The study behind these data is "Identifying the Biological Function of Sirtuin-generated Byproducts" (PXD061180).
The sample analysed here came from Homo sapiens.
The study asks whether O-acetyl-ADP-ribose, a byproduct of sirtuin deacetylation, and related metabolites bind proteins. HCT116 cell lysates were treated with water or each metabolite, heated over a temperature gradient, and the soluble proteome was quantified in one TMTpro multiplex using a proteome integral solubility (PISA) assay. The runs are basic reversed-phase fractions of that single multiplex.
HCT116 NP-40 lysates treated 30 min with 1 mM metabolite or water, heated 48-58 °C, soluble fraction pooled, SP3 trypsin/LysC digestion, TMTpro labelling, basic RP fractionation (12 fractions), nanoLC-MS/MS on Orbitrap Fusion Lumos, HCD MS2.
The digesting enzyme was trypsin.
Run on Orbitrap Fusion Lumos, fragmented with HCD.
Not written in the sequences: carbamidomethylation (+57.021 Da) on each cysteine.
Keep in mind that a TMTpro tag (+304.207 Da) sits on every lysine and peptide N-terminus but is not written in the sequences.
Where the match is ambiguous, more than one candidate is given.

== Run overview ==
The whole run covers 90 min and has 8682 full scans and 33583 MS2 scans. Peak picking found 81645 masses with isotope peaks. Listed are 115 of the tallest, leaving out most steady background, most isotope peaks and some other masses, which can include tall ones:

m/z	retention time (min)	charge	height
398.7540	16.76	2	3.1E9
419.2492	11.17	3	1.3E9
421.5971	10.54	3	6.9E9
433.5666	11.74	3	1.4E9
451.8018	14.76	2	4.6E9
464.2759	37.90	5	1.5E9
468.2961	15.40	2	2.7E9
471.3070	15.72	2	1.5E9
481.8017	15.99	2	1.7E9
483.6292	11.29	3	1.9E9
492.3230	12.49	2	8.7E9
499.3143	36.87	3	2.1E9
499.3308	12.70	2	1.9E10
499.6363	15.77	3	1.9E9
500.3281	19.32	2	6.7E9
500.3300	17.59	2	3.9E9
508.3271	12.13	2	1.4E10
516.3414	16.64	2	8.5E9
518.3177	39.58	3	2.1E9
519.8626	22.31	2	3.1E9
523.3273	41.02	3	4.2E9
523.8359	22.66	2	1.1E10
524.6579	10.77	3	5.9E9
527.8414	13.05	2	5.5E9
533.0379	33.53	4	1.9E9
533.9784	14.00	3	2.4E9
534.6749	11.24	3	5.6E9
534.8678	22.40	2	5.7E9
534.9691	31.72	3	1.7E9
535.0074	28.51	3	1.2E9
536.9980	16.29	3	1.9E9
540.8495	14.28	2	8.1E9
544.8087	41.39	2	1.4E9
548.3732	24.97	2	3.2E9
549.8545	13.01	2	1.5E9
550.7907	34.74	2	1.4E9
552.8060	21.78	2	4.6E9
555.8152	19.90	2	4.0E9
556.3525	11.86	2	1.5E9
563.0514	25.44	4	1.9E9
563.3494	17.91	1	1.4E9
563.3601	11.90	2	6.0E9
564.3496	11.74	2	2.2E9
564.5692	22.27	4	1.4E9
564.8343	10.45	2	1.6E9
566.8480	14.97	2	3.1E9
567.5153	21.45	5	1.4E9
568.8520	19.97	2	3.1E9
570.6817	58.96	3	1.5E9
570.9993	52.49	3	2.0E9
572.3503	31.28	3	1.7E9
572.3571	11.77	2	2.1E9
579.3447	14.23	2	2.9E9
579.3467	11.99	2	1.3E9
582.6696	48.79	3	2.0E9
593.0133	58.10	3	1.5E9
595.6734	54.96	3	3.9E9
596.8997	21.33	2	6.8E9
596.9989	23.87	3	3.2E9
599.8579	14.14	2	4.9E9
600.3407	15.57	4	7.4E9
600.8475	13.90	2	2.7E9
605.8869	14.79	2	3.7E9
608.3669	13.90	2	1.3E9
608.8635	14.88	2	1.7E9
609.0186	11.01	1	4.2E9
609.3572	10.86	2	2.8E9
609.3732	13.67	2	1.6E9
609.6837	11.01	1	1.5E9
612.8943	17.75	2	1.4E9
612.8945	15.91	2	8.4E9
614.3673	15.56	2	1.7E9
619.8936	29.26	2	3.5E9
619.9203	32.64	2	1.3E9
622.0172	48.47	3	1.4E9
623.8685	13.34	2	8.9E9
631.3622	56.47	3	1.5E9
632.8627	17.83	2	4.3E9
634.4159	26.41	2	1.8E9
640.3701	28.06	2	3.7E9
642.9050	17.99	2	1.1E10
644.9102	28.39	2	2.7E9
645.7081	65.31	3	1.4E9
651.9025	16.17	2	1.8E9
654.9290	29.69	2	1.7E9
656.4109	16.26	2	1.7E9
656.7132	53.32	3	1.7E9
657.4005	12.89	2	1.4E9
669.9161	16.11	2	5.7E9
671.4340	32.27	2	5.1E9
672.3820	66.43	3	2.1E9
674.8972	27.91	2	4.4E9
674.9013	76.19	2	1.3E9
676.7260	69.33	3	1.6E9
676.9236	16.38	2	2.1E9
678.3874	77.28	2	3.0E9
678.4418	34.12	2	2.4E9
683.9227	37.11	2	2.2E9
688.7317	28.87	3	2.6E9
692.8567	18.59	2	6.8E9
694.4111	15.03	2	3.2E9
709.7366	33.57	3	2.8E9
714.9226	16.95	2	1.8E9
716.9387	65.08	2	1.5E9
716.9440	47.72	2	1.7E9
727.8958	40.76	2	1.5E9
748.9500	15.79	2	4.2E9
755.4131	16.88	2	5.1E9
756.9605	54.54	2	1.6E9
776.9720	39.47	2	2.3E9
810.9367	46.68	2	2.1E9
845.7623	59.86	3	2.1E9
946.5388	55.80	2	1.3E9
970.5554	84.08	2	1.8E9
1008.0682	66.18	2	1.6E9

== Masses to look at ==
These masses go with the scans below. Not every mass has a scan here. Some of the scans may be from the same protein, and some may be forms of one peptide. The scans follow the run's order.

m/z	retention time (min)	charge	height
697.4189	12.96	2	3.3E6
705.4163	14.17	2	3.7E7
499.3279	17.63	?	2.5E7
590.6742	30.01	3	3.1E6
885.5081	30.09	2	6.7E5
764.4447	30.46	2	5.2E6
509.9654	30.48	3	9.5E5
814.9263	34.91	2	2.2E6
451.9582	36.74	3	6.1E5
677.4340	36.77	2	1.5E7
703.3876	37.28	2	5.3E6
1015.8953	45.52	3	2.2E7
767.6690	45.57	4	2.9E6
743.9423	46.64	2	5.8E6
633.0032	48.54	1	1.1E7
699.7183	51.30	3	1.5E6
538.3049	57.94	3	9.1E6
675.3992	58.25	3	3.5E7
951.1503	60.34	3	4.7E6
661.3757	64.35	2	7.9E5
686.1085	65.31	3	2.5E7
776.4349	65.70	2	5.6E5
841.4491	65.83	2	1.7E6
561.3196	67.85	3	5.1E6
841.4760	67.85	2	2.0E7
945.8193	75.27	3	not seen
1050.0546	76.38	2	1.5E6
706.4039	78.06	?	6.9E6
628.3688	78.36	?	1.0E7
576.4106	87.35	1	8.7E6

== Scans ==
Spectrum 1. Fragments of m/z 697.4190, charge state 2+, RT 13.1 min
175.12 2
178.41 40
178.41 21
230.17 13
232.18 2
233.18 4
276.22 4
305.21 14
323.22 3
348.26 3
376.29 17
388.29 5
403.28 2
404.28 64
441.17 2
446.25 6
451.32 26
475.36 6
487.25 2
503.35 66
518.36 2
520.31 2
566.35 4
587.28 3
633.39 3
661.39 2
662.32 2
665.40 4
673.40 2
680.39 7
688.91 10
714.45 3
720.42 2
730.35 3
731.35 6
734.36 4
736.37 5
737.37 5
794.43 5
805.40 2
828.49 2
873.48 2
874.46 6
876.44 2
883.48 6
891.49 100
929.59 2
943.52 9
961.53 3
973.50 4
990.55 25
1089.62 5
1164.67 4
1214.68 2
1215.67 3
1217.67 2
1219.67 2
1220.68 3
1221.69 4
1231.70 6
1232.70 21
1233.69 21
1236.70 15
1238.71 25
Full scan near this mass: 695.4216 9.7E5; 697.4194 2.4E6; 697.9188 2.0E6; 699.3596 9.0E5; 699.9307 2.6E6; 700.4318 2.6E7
Potential peptides:
  VVPNNDK (very strong)
Source protein: Filamin-C (FLNC, Q14315)
Annotated peaks: y5+ = 891.49, b2+ = 503.35, b1+ = 404.28, y1+ = 451.32, y6+ = 990.55, a1+ = 376.29, whole tag = 305.21, parent-NH3++ = 688.91, b6+ = 943.52, y3+ = 680.39, y5-NH3+ = 874.46, a2+ = 475.36, y5++ = 446.25, y4+ = 794.43, y2+ = 566.35, b4+ = 714.45, y5-H2O+ = 873.48, internal-PNND = 441.17, b5+ = 828.49

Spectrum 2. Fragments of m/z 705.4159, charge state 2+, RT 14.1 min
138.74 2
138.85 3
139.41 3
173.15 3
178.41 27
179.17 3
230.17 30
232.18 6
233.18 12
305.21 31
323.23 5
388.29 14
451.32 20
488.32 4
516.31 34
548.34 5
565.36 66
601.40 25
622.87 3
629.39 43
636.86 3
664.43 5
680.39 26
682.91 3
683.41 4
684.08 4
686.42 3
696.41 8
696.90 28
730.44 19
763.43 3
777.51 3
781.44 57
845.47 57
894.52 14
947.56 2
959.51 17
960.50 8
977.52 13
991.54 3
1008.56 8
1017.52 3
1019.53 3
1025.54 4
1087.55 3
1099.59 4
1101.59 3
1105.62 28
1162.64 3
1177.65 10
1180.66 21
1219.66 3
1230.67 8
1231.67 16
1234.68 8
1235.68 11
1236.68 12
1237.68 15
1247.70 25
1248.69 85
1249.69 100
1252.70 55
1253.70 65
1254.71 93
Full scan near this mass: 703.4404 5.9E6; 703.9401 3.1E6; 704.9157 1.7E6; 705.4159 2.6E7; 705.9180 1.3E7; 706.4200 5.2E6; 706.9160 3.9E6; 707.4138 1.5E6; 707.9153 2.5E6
Potential peptides:
  PNITDNK (very strong)
Source protein: Filamin-C (FLNC, Q14315)
Annotated peaks: y2+ = 565.36, y4+ = 781.44, b5+ = 845.47, b3+ = 629.39, b2+ = 516.31, whole tag = 305.21, parent-NH3++ = 696.90, y3+ = 680.39, a3+ = 601.40, y1+ = 451.32, b4+ = 730.44, b6+ = 959.51, y5+ = 894.52, y6+ = 1008.56, parent-H2O++ = 696.41, y2-NH3+ = 548.34, a2+ = 488.32, y4-H2O+ = 763.43, y6-NH3+ = 991.54

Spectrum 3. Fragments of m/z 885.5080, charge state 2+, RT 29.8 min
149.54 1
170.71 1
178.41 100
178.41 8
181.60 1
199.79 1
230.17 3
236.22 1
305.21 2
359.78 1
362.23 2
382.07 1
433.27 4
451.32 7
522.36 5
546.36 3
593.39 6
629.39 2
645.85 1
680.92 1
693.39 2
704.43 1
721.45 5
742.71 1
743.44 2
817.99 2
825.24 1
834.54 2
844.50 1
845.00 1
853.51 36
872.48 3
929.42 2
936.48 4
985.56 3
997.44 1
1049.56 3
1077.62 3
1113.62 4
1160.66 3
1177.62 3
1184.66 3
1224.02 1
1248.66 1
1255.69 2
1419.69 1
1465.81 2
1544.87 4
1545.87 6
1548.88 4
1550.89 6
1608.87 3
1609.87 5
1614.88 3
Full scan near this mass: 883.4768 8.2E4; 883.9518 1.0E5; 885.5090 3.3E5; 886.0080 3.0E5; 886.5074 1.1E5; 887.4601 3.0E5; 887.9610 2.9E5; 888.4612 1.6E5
Potential peptides:
  GALM(ox)NEIQAAK (very strong)
Source protein: Rab GTPase-activating protein 1-like, isoform 10 (RABGAP1L, B7ZAP0)
Annotated peaks: parent-CH4SO++ = 853.51, y1+ = 451.32, y3+ = 593.39, y4+ = 721.45, y2+ = 522.36, b8-CH4SO+ = 1113.62, b2+ = 433.27, b6+ = 936.48, b7-CH4SO+ = 985.56, b3+ = 546.36, y8-CH4SO+ = 1160.66, b8+ = 1177.62, y7+ = 1077.62, b7+ = 1049.56, b6-CH4SO+ = 872.48, b9-CH4SO+ = 1184.66, whole tag = 305.21, y5+ = 834.54, b10-CH4SO+ = 1255.69, b1+ = 362.23, b5-CH4SO+ = 743.44, b4+ = 693.39, b4-CH4SO+ = 629.39, y4-NH3+ = 704.43, b9+ = 1248.66

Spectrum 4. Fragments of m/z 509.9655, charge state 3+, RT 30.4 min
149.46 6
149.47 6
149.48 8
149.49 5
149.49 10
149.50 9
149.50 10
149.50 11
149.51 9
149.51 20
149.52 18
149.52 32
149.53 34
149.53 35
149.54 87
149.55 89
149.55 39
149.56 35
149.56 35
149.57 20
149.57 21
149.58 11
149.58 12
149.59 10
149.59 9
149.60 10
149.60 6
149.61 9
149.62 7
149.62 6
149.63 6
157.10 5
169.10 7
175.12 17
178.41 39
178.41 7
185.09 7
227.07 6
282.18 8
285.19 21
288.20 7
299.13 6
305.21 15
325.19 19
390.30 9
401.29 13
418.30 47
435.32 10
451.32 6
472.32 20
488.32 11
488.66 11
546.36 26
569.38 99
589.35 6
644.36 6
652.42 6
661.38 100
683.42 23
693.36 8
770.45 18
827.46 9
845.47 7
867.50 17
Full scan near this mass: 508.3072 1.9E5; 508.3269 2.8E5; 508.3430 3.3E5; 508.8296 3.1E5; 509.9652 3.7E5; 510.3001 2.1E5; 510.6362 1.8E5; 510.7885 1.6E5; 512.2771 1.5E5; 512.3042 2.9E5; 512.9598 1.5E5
Potential peptides:
  LQDPSNPAIIR (very strong)
Source protein: RNA polymerase I-specific transcription initiation factor RRN3 (RRN3, Q9NYV6) (or a close relative)
Annotated peaks: b3+ = 661.38, y5+ = 569.38, b1+ = 418.30, b2+ = 546.36, y6+ = 683.42, y5++ = 285.19, y4+ = 472.32, y7+ = 770.45, y8+ = 867.50, y1+ = 175.12, whole tag = 305.21, y3+ = 401.29, b5-H2O+ = 827.46, a1+ = 390.30, internal-PAI = 282.18, y2+ = 288.20, b5+ = 845.47, internal-PSN = 299.13, b3-NH3+ = 644.36

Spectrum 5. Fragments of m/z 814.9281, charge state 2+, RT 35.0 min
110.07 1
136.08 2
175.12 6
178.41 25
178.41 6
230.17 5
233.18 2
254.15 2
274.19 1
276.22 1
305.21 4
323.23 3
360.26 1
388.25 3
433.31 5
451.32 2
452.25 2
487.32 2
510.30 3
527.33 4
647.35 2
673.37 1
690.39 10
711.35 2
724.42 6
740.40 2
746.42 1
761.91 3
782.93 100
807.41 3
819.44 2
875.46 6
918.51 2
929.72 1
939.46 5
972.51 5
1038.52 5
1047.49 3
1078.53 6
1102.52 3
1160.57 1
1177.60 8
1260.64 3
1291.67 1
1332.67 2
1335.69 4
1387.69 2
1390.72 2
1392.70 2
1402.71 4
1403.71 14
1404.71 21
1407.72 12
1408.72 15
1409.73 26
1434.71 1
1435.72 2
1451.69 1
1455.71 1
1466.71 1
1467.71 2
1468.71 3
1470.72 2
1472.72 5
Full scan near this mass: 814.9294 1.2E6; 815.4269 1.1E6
Potential peptides:
  M(ox)VCVEYPGVVR (very strong)
Source protein: General transcription factor 3C polypeptide 5 (GTF3C5, Q9Y5Q8)
Annotated peaks: parent-CH4SO++ = 782.93, y6+ = 690.39, y10+ = 1177.60, y9+ = 1078.53, b5-CH4SO+ = 875.46, y1+ = 175.12, b5+ = 939.46, b6-CH4SO+ = 1038.52, whole tag = 305.21, y5+ = 527.33, y5-NH3+ = 510.30, b6+ = 1102.52, y8+ = 918.51, b1+ = 452.25, b2-CH4SO+ = 487.32, Imm-Y = 136.08, b3+ = 711.35, b3-CH4SO+ = 647.35, y7+ = 819.44, y6-NH3+ = 673.37, b4-CH4SO+ = 746.42, b9-CH4SO+ = 1291.67, y2+ = 274.19, y10-NH3+ = 1160.57

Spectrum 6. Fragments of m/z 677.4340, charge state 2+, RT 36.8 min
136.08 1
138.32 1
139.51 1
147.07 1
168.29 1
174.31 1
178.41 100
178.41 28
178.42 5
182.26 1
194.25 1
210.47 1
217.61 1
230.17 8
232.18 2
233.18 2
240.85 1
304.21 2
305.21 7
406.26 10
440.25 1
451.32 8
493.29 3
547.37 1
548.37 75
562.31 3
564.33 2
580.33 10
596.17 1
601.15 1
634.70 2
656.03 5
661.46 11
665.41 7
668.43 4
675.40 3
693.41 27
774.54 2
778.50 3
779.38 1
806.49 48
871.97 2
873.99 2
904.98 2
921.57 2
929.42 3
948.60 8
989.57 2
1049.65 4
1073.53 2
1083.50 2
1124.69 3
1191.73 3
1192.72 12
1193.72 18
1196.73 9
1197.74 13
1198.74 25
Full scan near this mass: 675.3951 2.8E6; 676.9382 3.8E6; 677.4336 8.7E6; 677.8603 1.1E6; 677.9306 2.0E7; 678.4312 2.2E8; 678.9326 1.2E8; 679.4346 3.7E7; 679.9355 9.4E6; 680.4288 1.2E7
Potential peptides:
  TSSLLPK (very strong)
Source protein: Fanconi anemia group G protein (FANCG, O15287) (or a close relative)
Annotated peaks: y2+ = 548.37, b5+ = 806.49, b4+ = 693.41, y3+ = 661.46, b1+ = 406.26, b3+ = 580.33, y6+ = 948.60, y1+ = 451.32, a4+ = 665.41, whole tag = 305.21, parent-H2O++ = 668.43, b2+ = 493.29, a5+ = 778.50, b4-H2O+ = 675.40, b3-H2O+ = 562.31, y4+ = 774.54

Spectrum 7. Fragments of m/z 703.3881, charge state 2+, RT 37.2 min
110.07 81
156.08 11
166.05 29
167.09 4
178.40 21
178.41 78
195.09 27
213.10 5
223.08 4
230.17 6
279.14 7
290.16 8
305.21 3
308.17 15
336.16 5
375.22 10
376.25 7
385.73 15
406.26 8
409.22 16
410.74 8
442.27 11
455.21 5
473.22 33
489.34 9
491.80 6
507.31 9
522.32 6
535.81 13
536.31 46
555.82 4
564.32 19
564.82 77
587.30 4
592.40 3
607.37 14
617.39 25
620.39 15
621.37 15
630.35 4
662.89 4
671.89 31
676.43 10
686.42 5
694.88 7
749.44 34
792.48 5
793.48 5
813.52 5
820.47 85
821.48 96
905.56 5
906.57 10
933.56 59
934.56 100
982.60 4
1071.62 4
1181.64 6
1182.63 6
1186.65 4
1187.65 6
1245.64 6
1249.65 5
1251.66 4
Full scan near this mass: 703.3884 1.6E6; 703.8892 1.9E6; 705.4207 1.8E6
Potential peptides:
  TTIEAIHGLM(ox) (very strong)
Source protein: COP9 signalosome complex subunit 5 (COPS5, Q92905)
Annotated peaks: b5+ = 820.47, Imm-H = 110.07, b6+ = 933.56, b4+ = 749.44, y4+ = 473.22, y1+ = 166.05, b8++ = 564.32, y4-CH4SO+ = 409.22, internal-IHG = 308.17, b3+ = 620.39, b7++ = 535.81, b2+ = 507.31, b1+ = 406.26, y2+ = 279.14, a6+ = 905.56, y4-H2O+ = 455.21, y3+ = 336.16, a5+ = 792.48, whole tag = 305.21, a3+ = 592.40

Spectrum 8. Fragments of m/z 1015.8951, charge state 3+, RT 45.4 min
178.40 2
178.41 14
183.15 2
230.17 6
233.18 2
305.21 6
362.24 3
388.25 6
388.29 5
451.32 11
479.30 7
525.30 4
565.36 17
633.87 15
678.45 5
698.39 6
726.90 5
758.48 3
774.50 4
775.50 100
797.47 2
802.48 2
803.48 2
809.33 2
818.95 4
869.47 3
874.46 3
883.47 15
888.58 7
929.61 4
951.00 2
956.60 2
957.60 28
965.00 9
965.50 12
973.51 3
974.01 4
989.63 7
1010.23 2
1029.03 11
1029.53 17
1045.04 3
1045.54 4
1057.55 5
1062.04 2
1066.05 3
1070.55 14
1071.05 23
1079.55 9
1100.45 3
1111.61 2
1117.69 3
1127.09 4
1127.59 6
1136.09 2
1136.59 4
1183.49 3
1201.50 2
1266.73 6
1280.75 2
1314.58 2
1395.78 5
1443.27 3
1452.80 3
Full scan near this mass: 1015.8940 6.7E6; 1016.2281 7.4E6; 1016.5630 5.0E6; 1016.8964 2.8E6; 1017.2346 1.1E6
Potential peptides:
  GYKPPDEGPSEYQTIPLNK (very strong)
Source protein: COP9 signalosome complex subunit 5 (COPS5, Q92905)
Annotated peaks: y4+ = 775.50, b3+ = 957.60, b14-NH3++ = 1071.05, b13++ iso1 = 1029.53, y2+ = 565.36, b6++ = 633.87, b11++ = 883.47, b14-H2O++ = 1070.55, b12++ iso1 = 965.50, b13++ = 1029.03, y1+ = 451.32, b14++ = 1079.55, b12++ = 965.00, b3++ = 479.30, y6+ = 989.63, y5+ = 888.58, b6+ = 1266.73, b15-NH3++ = 1127.59, y4++ = 388.25, b7++ = 698.39, whole tag = 305.21, b8++ = 726.90, y3+ = 678.45, b7+ = 1395.78, b15++ iso1 = 1136.59, a3+ = 929.61, y16++ iso1 = 1045.54, b10++ = 818.95, b2+ = 525.30, b15-H2O++ = 1127.09, b11-H2O++ = 874.46, b1+ = 362.24, b8+ = 1452.80, y4-NH3+ = 758.48, y16++ = 1045.04, y7+ = 1117.69, b15++ = 1136.09, y8+ = 1280.75, parent-NH3+++ = 1010.23

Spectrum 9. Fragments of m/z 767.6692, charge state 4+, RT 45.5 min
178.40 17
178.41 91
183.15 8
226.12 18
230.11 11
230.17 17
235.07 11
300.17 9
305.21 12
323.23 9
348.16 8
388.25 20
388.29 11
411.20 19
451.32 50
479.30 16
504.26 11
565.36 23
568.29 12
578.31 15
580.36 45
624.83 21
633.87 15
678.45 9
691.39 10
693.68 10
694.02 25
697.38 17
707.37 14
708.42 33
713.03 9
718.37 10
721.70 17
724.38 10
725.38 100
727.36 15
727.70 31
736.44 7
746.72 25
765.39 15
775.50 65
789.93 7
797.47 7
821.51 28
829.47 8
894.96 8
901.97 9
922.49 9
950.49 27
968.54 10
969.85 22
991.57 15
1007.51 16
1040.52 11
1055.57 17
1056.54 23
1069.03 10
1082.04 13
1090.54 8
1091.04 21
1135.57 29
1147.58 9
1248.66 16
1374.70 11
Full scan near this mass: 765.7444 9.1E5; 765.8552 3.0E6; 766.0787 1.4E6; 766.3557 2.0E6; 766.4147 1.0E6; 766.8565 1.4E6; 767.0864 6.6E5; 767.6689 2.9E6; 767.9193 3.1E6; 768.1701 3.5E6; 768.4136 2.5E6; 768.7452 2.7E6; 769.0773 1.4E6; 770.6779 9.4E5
Potential peptides:
  GYKPPDEGPSEYQTIPLNK with a sodium ion in place of a proton (+21.982 Da); the site is not settled (weak)
Source protein: COP9 signalosome complex subunit 5 (COPS5, Q92905), if the peptide is right
Annotated peaks: y4+ = 775.50, y1+ = 451.32, y2+ = 565.36, b14++ iso1 = 1091.04, y4++ = 388.25, b3++ = 479.30, y15++ = 1007.51, b6++ = 633.87, b14-NH3++ = 1082.04, whole tag = 305.21, y3+ = 678.45, b14++ = 1090.54

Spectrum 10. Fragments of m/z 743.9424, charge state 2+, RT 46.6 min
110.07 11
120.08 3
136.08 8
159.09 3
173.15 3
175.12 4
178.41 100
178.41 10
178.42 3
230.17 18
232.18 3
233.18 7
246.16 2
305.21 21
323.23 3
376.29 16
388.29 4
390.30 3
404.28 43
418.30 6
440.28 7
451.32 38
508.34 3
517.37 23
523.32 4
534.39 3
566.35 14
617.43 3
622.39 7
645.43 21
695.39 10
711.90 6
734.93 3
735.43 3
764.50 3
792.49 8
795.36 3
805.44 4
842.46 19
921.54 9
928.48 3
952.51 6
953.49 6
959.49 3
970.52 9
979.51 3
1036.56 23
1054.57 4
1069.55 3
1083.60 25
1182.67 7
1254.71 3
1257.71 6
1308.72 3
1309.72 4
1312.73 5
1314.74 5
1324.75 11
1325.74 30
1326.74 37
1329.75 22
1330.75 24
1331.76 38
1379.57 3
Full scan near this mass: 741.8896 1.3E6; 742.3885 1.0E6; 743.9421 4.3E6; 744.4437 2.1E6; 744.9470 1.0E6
Potential peptides:
  VLQFEDK (very strong)
Source protein: Spliceosome-associated protein CWC27 homolog (CWC27, Q6UX04)
Annotated peaks: b1+ = 404.28, y1+ = 451.32, y6+ = 1083.60, b6+ = 1036.56, b2+ = 517.37, b3+ = 645.43, whole tag = 305.21, y4+ = 842.46, a1+ = 376.29, y2+ = 566.35, y3+ = 695.39, b5+ = 921.54, y5+ = 970.52, b4+ = 792.49, y5-H2O+ = 952.51, y5-NH3+ = 953.49, parent-NH3++ = 735.43, parent-H2O++ = 734.93, Imm-F = 120.08, a3+ = 617.43, a4+ = 764.50

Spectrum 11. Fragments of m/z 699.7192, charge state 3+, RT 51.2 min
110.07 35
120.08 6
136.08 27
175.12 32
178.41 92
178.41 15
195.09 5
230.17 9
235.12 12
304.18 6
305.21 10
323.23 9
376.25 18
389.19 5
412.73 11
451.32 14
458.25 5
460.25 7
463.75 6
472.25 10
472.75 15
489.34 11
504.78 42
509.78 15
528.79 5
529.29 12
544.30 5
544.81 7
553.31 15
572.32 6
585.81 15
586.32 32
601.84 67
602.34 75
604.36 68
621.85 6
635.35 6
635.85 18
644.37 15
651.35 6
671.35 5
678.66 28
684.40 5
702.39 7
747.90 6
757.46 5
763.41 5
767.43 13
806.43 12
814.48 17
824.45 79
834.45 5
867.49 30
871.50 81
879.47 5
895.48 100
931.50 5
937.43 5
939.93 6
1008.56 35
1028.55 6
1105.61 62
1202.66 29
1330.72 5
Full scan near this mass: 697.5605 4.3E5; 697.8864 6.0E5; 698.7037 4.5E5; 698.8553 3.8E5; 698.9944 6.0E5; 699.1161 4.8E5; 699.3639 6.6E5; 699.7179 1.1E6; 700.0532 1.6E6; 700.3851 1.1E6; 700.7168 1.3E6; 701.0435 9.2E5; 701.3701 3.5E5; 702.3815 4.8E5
Potential peptides:
  ALDYGAPPHGGIALGLDR (very strong)
Source protein: Aspartate--tRNA ligase, mitochondrial (DARS2, Q6PI48)
Annotated peaks: b6+ = 895.48, y9+ = 871.50, b5+ = 824.45, y12++ iso1 = 602.34, b3+ = 604.36, y12++ = 601.84, y11+ = 1105.61, y10++ = 504.78, Imm-H = 110.07, y10+ = 1008.56, y1+ = 175.12, a6+ = 867.49, y12+ = 1202.66, Imm-Y = 136.08, b1+ = 376.25, y8+ = 814.48, y11++ = 553.31, y6+ = 644.37, b4+ = 767.43, internal-PH = 235.12, b5-H2O+ = 806.43, b2+ = 489.34, whole tag = 305.21, y4+ = 460.25, y14+ = 1330.72, internal-HG = 195.09, y7+ = 757.46, internal-PPHG = 389.19, y11-H2O++ = 544.30

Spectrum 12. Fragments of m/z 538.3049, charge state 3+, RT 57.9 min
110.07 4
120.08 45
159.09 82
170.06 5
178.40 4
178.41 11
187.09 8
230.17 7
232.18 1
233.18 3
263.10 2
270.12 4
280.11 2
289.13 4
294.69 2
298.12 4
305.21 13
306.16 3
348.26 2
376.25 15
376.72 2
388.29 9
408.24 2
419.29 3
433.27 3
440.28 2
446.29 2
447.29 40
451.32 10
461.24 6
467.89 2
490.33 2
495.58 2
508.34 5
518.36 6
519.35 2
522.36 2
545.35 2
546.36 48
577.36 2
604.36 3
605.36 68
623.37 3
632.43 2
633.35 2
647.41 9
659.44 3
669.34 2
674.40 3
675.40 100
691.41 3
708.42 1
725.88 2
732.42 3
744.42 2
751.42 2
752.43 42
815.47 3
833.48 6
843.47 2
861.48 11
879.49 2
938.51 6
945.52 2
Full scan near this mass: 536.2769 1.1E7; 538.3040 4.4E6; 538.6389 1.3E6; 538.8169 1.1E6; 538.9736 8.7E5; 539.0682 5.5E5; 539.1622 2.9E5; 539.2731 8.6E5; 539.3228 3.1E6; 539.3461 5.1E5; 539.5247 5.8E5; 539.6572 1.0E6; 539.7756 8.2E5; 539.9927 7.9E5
Potential peptides:
  AAVEWFD(-h2o)GK (strong)
Source protein: RNA-binding protein EWS (EWSR1, Q01844)
Annotated peaks: b4+ = 675.40, Imm-W = 159.09, y3+ = 605.36, b3+ = 546.36, Imm-F = 120.08, y4+ = 752.43, b2+ = 447.29, b1+ = 376.25, whole tag = 305.21, b5+ = 861.48, y1+ = 451.32, a4+ = 647.41, a5+ = 833.48, y5-NH3++ = 461.24, a3+ = 518.36, y5+ = 938.51, y2+ = 508.34, a2+ = 419.29, y4++ = 376.72, y2-H2O+ = 490.33, b5-H2O+ = 843.47, a1+ = 348.26

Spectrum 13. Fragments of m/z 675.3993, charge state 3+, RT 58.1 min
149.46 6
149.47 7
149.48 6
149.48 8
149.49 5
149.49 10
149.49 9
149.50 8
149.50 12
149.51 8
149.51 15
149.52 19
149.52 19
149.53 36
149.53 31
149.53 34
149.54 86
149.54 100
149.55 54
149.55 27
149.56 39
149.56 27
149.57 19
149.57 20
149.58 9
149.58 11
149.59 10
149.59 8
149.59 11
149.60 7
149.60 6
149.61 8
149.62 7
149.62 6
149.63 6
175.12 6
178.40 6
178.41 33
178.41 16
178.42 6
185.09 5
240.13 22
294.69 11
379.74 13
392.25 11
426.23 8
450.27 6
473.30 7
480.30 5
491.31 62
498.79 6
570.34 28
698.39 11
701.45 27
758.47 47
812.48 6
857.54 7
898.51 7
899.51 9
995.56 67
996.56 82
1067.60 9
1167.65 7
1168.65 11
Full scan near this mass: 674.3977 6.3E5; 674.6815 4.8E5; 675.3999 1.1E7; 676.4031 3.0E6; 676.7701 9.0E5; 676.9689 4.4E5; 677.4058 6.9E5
Potential peptides:
  SVPIGVTAPSLQPVQAR (very strong)
Source protein: Formin-binding protein 4 (FNBP4, Q8N3X1)
Annotated peaks: y9+ iso1 = 996.56, y9+ = 995.56, b2+ = 491.31, b5+ = 758.47, y5+ = 570.34, b4+ = 701.45, y6+ = 698.39, b1+ = 392.25, internal-PSLQ = 426.23, y11+ = 1167.65, b2-H2O+ = 473.30, y8+ = 898.51, b6+ = 857.54, y1+ = 175.12

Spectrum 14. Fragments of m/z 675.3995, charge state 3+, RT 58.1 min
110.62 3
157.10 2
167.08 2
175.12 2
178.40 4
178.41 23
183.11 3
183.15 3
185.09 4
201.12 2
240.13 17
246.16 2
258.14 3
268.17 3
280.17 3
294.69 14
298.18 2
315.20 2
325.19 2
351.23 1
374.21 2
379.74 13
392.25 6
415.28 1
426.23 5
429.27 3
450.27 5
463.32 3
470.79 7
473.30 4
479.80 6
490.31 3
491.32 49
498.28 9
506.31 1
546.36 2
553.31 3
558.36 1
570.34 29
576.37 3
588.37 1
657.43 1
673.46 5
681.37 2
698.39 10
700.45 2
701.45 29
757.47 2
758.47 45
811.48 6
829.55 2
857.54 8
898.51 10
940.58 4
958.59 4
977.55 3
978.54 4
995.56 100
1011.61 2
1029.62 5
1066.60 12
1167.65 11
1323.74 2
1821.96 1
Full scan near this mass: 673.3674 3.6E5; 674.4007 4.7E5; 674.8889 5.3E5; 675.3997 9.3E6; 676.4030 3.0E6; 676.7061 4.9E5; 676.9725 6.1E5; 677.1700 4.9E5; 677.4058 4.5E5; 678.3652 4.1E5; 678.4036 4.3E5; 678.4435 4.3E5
Same precursor as scan 13 and at about the same time. Recurring here: scan 13's b5+, b6+, y1+, y5+, y6+, y8+, y9+ and y11+.
Potential peptides:
  SVPIGVTAPSLQPVQAR (very strong)
Source protein: Formin-binding protein 4 (FNBP4, Q8N3X1)
Annotated peaks: y9+ = 995.56, b2+ = 491.32, b5+ = 758.47, b4+ = 701.45, y5+ = 570.34, internal-GVT-H2O = 240.13, y10+ = 1066.60, y11+ = 1167.65, y6+ = 698.39, y8+ = 898.51, y9++ = 498.28, b6+ = 857.54, y7+ = 811.48, b1+ = 392.25, internal-PSLQ = 426.23, b8+ = 1029.62, a4+ = 673.46, b7-H2O+ = 940.58, y9-NH3+ = 978.54, b7+ = 958.59, internal-PS = 185.09, b2-H2O+ = 473.30, y5-NH3+ = 553.31, internal-PIG = 268.17, y9-H2O+ = 977.55, internal-GVT = 258.14, a2+ = 463.32, internal-VT-H2O = 183.11, internal-PSL-H2O = 280.17, b8-H2O+ = 1011.61, internal-GV = 157.10, y13+ = 1323.74, internal-QPV = 325.19, internal-PS-H2O = 167.08, y6-NH3+ = 681.37, internal-PSL = 298.18, y3+ = 374.21, y1+ = 175.12, a6+ = 829.55, internal-VT = 201.12, y2+ = 246.16, b3+ = 588.37

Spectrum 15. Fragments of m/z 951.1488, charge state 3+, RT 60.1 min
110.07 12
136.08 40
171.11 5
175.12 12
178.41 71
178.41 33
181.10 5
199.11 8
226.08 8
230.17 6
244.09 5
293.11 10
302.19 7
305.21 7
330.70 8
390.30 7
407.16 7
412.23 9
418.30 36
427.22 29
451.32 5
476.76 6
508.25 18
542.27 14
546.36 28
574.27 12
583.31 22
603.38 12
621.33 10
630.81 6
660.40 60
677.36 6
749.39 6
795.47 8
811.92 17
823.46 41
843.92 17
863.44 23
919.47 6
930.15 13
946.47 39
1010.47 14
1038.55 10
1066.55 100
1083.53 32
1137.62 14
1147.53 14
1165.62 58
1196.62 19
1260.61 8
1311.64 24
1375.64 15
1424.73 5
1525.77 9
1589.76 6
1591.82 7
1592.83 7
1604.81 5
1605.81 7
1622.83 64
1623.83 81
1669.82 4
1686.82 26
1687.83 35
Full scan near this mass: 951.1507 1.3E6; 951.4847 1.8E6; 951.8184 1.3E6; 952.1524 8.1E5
Potential peptides:
  IQGGYENVPTIDIHM(ox)NQIGFER (very strong)
Source protein: Procollagen-lysine,2-oxoglutarate 5-dioxygenase 1 (PLOD1, Q02809)
Annotated peaks: b7+ = 1066.55, y14-CH4SO+ iso1 = 1623.83, y14-CH4SO+ = 1622.83, b4+ = 660.40, b8+ = 1165.62, b5+ = 823.46, Imm-Y = 136.08, y8-CH4SO+ = 946.47, b1+ = 418.30, y14+ iso1 = 1687.83, y9-CH4SO+ = 1083.53, internal-PTID = 427.22, b2+ = 546.36, y14+ = 1686.82, y11-CH4SO+ = 1311.64, y7+ = 863.44, y10-CH4SO+ = 1196.62, y4+ = 508.25, y14++ = 843.92, y14-CH4SO++ = 811.92, y11+ = 1375.64, y9-CH4SO++ = 542.27, y8+ = 1010.47, y9+ = 1147.53, a8+ = 1137.62, b3+ = 603.38, y1+ = 175.12, y9++ = 574.27, Imm-H = 110.07, y5+ = 621.33, internal-YE = 293.11, a7+ = 1038.55, y13-CH4SO+ = 1525.77, a5+ = 795.47, internal-EN-H2O = 226.08, y10+ = 1260.61, internal-PT = 199.11, b12+ iso1 = 1592.83, a1+ = 390.30, internal-YEN = 407.16, whole tag = 305.21, b12+ = 1591.82, y13+ = 1589.76, internal-PTIDIH = 677.36, y6+ = 749.39, y10++ = 630.81, internal-EN = 244.09, internal-PT-H2O = 181.10, y12-CH4SO+ = 1424.73, internal-IG = 171.11

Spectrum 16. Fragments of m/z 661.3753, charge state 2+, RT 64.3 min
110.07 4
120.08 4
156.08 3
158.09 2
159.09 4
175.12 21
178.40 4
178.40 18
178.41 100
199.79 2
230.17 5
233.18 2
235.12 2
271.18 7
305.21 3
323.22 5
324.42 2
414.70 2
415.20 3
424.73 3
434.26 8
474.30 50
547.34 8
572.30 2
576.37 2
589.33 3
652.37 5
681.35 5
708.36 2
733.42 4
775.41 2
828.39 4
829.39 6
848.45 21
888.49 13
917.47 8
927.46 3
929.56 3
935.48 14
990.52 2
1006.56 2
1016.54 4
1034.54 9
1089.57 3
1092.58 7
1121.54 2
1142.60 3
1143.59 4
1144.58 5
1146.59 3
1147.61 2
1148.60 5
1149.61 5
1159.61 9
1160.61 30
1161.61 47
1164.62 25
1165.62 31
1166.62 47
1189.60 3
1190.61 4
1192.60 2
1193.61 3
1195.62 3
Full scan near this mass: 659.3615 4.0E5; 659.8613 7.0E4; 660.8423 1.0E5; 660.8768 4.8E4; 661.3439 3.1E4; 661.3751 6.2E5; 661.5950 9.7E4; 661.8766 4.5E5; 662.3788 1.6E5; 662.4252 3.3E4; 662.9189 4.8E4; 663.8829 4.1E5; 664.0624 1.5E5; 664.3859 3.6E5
Potential peptides:
  ELWDSVLR (very strong)
Source protein: Fanconi anemia group G protein (FANCG, O15287)
Annotated peaks: y4+ = 474.30, b4+ = 848.45, y1+ = 175.12, b5+ = 935.48, y7+ = 888.49, b6+ = 1034.54, b2+ = 547.34, b1+ = 434.26, b5-H2O+ = 917.47, y2-NH3+ = 271.18, parent-H2O++ = 652.37, Imm-W = 159.09, b6-H2O+ = 1016.54, b3+ = 733.42, internal-LWD = 415.20, whole tag = 305.21, y5+ = 589.33, a6+ = 1006.56, y6+ = 775.41, y1-NH3+ = 158.09, y5-NH3+ = 572.30

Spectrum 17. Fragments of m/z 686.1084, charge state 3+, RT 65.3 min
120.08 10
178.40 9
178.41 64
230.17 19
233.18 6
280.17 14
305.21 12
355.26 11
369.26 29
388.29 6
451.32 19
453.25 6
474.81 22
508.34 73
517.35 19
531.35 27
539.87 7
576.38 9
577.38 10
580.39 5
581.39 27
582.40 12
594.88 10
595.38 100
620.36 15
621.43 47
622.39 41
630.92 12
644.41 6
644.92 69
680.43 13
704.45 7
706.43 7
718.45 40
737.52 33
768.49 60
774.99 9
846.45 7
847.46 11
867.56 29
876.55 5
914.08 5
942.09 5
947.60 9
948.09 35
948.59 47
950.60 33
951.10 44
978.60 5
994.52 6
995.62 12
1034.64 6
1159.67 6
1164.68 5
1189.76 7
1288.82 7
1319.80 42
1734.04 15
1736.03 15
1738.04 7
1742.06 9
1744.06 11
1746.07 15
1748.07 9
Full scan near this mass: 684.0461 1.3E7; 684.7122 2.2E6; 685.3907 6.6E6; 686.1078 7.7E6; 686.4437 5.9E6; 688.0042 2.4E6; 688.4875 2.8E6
Potential peptides:
  KPNLQVFLGK (very strong)
Source protein: Kallikrein-6 (KLK6, Q92876)
Annotated peaks: b5++ = 595.38, y2+ = 508.34, b6++ = 644.92, y4+ = 768.49, y3+ = 621.43, y9+ = 1319.80, b7++ = 718.45, b1+ = 737.52, y5+ = 867.56, b1++ = 369.26, b4++ = 531.35, b3++ = 474.81, y1+ = 451.32, parent-NH3+++ = 680.43, y6+ = 995.62, whole tag = 305.21, Imm-F = 120.08, b8++ = 774.99, b6+ = 1288.82, b5+ = 1189.76, internal-PNLQ = 453.25, y6-NH3+ = 978.60

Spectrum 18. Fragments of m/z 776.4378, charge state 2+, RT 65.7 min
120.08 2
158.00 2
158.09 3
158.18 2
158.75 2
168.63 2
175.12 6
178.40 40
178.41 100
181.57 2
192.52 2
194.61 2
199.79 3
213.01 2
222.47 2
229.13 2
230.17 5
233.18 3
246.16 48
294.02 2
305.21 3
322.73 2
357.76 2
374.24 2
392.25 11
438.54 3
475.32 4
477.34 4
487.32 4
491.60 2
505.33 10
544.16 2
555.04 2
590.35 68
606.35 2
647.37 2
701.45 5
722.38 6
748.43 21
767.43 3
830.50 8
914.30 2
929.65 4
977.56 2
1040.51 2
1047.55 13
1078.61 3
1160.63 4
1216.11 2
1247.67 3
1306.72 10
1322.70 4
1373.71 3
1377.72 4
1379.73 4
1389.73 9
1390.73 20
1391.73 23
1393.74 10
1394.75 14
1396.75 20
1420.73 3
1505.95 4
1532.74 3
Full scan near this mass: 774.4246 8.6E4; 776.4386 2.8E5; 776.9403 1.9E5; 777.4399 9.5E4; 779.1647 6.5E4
Potential peptides:
  SLPVEFTIDAR (very strong)
Source protein: Filamin-C (FLNC, Q14315)
Annotated peaks: y2+ = 246.16, y9+ = 1047.55, b1+ = 392.25, b9+ = 1306.72, b2+ = 505.33, b5+ = 830.50, y6+ = 722.38, y1+ = 175.12, b4+ = 701.45, a2+ = 477.34, y10+ = 1160.63, b2-H2O+ = 487.32, parent-H2O++ = 767.43, whole tag = 305.21, b7+ = 1078.61, y1-NH3+ = 158.09, b6+ = 977.56, y2-NH3+ = 229.13, Imm-F = 120.08

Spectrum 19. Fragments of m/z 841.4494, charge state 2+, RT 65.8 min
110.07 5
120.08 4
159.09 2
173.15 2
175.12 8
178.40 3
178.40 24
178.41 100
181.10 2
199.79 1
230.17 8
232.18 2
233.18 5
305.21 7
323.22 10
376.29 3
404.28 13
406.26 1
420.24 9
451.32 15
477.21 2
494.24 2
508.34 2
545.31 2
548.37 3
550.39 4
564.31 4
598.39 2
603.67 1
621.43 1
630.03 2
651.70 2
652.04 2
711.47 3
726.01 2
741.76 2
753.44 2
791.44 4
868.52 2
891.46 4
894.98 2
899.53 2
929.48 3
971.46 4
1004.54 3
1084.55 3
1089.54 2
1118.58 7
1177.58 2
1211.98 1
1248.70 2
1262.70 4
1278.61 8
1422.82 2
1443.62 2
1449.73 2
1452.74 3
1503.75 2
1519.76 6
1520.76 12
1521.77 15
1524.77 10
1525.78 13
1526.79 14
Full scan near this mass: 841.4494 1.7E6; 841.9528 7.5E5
Potential peptides:
  VCPTEIIAFGDR (very strong)
Source protein: Peroxiredoxin-4 (PRDX4, Q13162)
Annotated peaks: b1+ = 404.28, y11+ = 1278.61, y1+ = 175.12, whole tag = 305.21, y10+ = 1118.58, Imm-F = 120.08, b5+ = 891.46, y7+ = 791.44, b2+ = 564.31, a1+ = 376.29, b6+ = 1004.54, y4-NH3+ = 477.21, y4+ = 494.24

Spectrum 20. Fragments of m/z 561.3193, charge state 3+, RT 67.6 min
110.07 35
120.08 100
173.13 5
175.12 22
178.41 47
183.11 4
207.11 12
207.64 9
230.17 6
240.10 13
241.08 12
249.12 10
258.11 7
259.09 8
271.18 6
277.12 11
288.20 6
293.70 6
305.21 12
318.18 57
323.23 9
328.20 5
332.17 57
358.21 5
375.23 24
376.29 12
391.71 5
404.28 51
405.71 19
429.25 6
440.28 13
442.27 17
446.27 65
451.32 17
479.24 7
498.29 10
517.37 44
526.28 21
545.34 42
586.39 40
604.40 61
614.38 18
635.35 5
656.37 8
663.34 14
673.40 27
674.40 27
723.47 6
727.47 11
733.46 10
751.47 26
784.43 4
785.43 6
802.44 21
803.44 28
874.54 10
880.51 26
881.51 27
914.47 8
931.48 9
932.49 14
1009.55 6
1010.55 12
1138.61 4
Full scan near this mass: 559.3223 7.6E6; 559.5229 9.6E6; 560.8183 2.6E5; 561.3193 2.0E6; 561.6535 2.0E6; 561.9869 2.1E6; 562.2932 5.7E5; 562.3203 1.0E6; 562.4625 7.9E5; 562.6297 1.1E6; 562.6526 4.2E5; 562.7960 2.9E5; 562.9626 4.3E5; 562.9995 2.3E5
Potential peptides:
  VISFEEQVASIR (very strong)
Source protein: COP9 signalosome complex subunit 4 (COPS4, Q9BT78)
Annotated peaks: Imm-F = 120.08, y4+ = 446.27, b3+ = 604.40, b1+ = 404.28, b2+ = 517.37, y5+ = 545.34, b3-H2O+ = 586.39, b5+ iso1 = 881.51, y6+ = 673.40, b5+ = 880.51, b4+ = 751.47, y3+ = 375.23, y1+ = 175.12, y7+ = 802.44, internal-EQ-H2O = 240.10, a1+ = 376.29, internal-EE-H2O = 241.08, whole tag = 305.21, internal-FE = 277.12, b4-H2O+ = 733.46, internal-FE-CO = 249.12, y8+ = 931.48, y6-NH3+ = 656.37, internal-EE = 259.09, internal-EQ = 258.11, y2+ = 288.20, y2-NH3+ = 271.18, a4+ = 723.47, b6+ = 1009.55, y4-NH3+ = 429.25, y3-NH3+ = 358.21, y6-H2O++ = 328.20, y7-H2O+ = 784.43

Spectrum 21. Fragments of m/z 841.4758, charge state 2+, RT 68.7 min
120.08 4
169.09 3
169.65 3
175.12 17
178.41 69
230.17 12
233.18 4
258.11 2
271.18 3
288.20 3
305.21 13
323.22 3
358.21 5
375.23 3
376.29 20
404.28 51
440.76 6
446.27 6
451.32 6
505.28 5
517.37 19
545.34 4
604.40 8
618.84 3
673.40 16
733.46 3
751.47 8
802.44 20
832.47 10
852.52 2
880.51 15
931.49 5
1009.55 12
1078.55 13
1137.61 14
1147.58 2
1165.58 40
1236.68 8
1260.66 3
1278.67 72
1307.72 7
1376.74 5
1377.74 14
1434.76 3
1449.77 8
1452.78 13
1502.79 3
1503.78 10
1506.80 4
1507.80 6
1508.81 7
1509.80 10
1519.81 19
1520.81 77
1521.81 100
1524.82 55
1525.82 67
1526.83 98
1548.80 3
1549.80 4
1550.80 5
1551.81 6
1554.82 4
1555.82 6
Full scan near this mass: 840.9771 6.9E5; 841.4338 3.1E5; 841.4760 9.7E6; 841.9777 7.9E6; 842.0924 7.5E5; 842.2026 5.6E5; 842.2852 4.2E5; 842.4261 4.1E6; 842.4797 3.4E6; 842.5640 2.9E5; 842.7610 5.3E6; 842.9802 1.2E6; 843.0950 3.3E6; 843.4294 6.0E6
Same neutral mass as scan 20, at another charge. Recurring here: scan 20's y1+, y2+, y3+, y4+, y5+, y6+, y7+ and y8+.
Potential peptides:
  VISFEEQVASIR (very strong)
Source protein: COP9 signalosome complex subunit 4 (COPS4, Q9BT78)
Annotated peaks: y11+ = 1278.67, b1+ = 404.28, y10+ = 1165.58, a1+ = 376.29, y7+ = 802.44, b2+ = 517.37, y1+ = 175.12, y6+ = 673.40, b5+ = 880.51, b7+ = 1137.61, whole tag = 305.21, y9+ = 1078.55, b6+ = 1009.55, parent-H2O++ = 832.47, b3+ = 604.40, b4+ = 751.47, b8+ = 1236.68, b9+ = 1307.72, y4+ = 446.27, y8+ = 931.49, b10-H2O+ = 1376.74, y3-NH3+ = 358.21, Imm-F = 120.08, y5+ = 545.34, y3+ = 375.23, y2+ = 288.20, y11-H2O+ = 1260.66, y2-NH3+ = 271.18, b4-H2O+ = 733.46, a5+ = 852.52, y10-H2O+ = 1147.58

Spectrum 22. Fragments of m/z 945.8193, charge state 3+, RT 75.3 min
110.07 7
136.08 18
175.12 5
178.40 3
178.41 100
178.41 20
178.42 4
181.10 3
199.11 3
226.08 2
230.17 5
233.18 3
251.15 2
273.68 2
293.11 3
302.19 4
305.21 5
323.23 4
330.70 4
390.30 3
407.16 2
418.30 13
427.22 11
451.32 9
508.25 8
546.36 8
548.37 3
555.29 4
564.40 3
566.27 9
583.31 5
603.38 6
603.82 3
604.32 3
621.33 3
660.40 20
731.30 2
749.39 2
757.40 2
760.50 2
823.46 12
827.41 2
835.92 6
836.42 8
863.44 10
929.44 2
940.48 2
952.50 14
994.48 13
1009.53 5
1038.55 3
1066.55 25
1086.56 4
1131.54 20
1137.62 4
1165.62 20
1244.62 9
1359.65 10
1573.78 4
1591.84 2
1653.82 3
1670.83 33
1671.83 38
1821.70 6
Relative to scan 15, the neutral mass is about 15.99 Da lighter. The peaks in common include that scan's b7+, b8+, b12+, y1+, y4+, y5+, y6+ and y7+. Shifted by that mass, divided by the ion's charge: that scan's y8+ to 994.48, y9+ to 1131.54, y9++ to 566.27, y10+ to 1244.62, y11+ to 1359.65.
Potential peptides:
  IQGGYENVPTIDIHMNQIGFER (very strong)
Source protein: Procollagen-lysine,2-oxoglutarate 5-dioxygenase 1 (PLOD1, Q02809)
Annotated peaks: y14+ iso1 = 1671.83, y14+ = 1670.83, b7+ = 1066.55, y9+ = 1131.54, b8+ = 1165.62, b4+ = 660.40, Imm-Y = 136.08, b6+ = 952.50, y8+ = 994.48, b1+ = 418.30, b5+ = 823.46, internal-PTID = 427.22, y7+ = 863.44, y11+ = 1359.65, y10+ = 1244.62, y9++ = 566.27, y14++ iso1 = 836.42, b2+ = 546.36, y4+ = 508.25, Imm-H = 110.07, y14++ = 835.92, b3+ = 603.38, y1+ = 175.12, whole tag = 305.21, y13+ = 1573.78, a8+ = 1137.62, y14-NH3+ = 1653.82, a7+ = 1038.55, a1+ = 390.30, internal-YE = 293.11, y5+ = 621.33, internal-PT-H2O = 181.10, internal-PT = 199.11, internal-YEN = 407.16, b12+ = 1591.84, y14-NH3++ = 827.41, y6+ = 749.39, internal-IH = 251.15

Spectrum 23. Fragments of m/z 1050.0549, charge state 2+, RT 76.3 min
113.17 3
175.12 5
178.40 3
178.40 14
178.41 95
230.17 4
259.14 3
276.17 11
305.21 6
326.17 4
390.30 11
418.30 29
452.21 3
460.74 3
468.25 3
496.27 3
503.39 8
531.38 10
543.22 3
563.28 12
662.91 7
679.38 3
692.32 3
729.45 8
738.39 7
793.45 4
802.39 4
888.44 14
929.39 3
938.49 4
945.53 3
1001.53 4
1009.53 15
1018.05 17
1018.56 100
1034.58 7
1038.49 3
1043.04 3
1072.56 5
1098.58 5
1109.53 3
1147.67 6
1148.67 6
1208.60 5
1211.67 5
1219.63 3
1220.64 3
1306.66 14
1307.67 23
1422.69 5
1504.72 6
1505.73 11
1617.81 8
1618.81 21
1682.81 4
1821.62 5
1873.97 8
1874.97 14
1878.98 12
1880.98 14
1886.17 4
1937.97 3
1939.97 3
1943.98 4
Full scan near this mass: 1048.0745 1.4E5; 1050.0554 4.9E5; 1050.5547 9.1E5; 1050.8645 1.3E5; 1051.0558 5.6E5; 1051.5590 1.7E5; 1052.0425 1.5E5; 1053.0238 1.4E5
Potential peptides:
  IIM(ox)DSFALPVEGTETR (very strong)
Source protein: COP9 signalosome complex subunit 5 (COPS5, Q92905)
Annotated peaks: b1+ = 418.30, parent-CH4SO++ = 1018.05, b6-H2O+ = 1009.53, y8+ = 888.44, y12+ = 1306.66, y5+ = 563.28, y2+ = 276.17, a1+ = 390.30, y14-CH4SO+ iso1 = 1505.73, b2+ = 531.38, y15-CH4SO+ = 1617.81, b4-CH4SO+ = 729.45, a2+ = 503.39, b7-CH4SO+ = 1034.58, y14-CH4SO+ = 1504.72, whole tag = 305.21, b8-CH4SO+ iso1 = 1148.67, b8-CH4SO+ = 1147.67, y1+ = 175.12, b7+ = 1098.58, y10+ = 1072.56, b8+ = 1211.67, internal-PVE = 326.17, y9+ = 1001.53, b4+ = 793.45, y11+ iso1 = 1220.64, y11+ = 1219.63, y2-NH3+ = 259.14, y6+ = 692.32

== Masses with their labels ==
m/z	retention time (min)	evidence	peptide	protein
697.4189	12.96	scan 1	VVPNNDK	FLNC
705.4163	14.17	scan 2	PNITDNK	FLNC
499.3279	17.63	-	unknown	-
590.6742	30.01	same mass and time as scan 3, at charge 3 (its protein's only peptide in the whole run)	GALM(ox)NEIQAAK	RABGAP1L (rests on one peptide)
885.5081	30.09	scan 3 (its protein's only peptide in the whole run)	GALM(ox)NEIQAAK	RABGAP1L (rests on one peptide)
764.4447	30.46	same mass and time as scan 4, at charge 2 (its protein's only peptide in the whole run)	LQDPSNPAIIR	RRN3 (or a close relative) (rests on one peptide)
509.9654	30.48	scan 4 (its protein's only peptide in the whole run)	LQDPSNPAIIR	RRN3 (or a close relative) (rests on one peptide)
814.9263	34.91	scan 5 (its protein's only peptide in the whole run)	M(ox)VCVEYPGVVR	GTF3C5 (rests on one peptide)
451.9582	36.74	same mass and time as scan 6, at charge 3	TSSLLPK	FANCG (or a close relative)
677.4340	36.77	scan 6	TSSLLPK	FANCG (or a close relative)
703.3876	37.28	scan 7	TTIEAIHGLM(ox)	COPS5
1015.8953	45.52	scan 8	GYKPPDEGPSEYQTIPLNK	COPS5
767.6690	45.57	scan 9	GYKPPDEGPSEYQTIPLNK + a sodium ion in place of a proton (+21.982 Da) (site open) (only a guess)	COPS5, if the peptide is right
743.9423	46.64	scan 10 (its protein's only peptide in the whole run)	VLQFEDK	CWC27 (rests on one peptide)
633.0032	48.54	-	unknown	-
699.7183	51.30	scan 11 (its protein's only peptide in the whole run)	ALDYGAPPHGGIALGLDR	DARS2 (rests on one peptide)
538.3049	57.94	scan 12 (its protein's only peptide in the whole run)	AAVEWFD(-h2o)GK	EWSR1 (rests on one peptide)
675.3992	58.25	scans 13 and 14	SVPIGVTAPSLQPVQAR	FNBP4
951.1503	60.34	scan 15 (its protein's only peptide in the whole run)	IQGGYENVPTIDIHM(ox)NQIGFER	PLOD1 (rests on one peptide)
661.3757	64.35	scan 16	ELWDSVLR	FANCG
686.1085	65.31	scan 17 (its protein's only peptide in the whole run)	KPNLQVFLGK	KLK6 (rests on one peptide)
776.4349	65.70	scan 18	SLPVEFTIDAR	FLNC
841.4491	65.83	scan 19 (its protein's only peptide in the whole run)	VCPTEIIAFGDR	PRDX4 (rests on one peptide)
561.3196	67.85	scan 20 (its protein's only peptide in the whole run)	VISFEEQVASIR	COPS4 (rests on one peptide)
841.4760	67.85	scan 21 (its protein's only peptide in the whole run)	VISFEEQVASIR	COPS4 (rests on one peptide)
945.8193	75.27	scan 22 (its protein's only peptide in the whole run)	IQGGYENVPTIDIHMNQIGFER	PLOD1 (rests on one peptide)
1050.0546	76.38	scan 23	IIM(ox)DSFALPVEGTETR	COPS5
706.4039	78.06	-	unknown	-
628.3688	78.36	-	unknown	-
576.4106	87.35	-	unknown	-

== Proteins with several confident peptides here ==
- Scans 1, 2 and 18: 3 peptides of Filamin-C (FLNC, Q14315). These scans cover residues 326-332, 1557-1567 and 1812-1818 of its 2725 residues.
- Scans 6 and 16: 2 peptides of Fanconi anemia group G protein (FANCG, O15287). These scans cover residues 120-127 and 424-430 of its 622 residues. 1 of the peptides could also come from a close relative.
- Scans 7, 8 and 23: 3 peptides of COP9 signalosome complex subunit 5 (COPS5, Q92905). These scans cover residues 91-106, 192-210 and 310-319 of its 334 residues. Scan 9 may belong here too.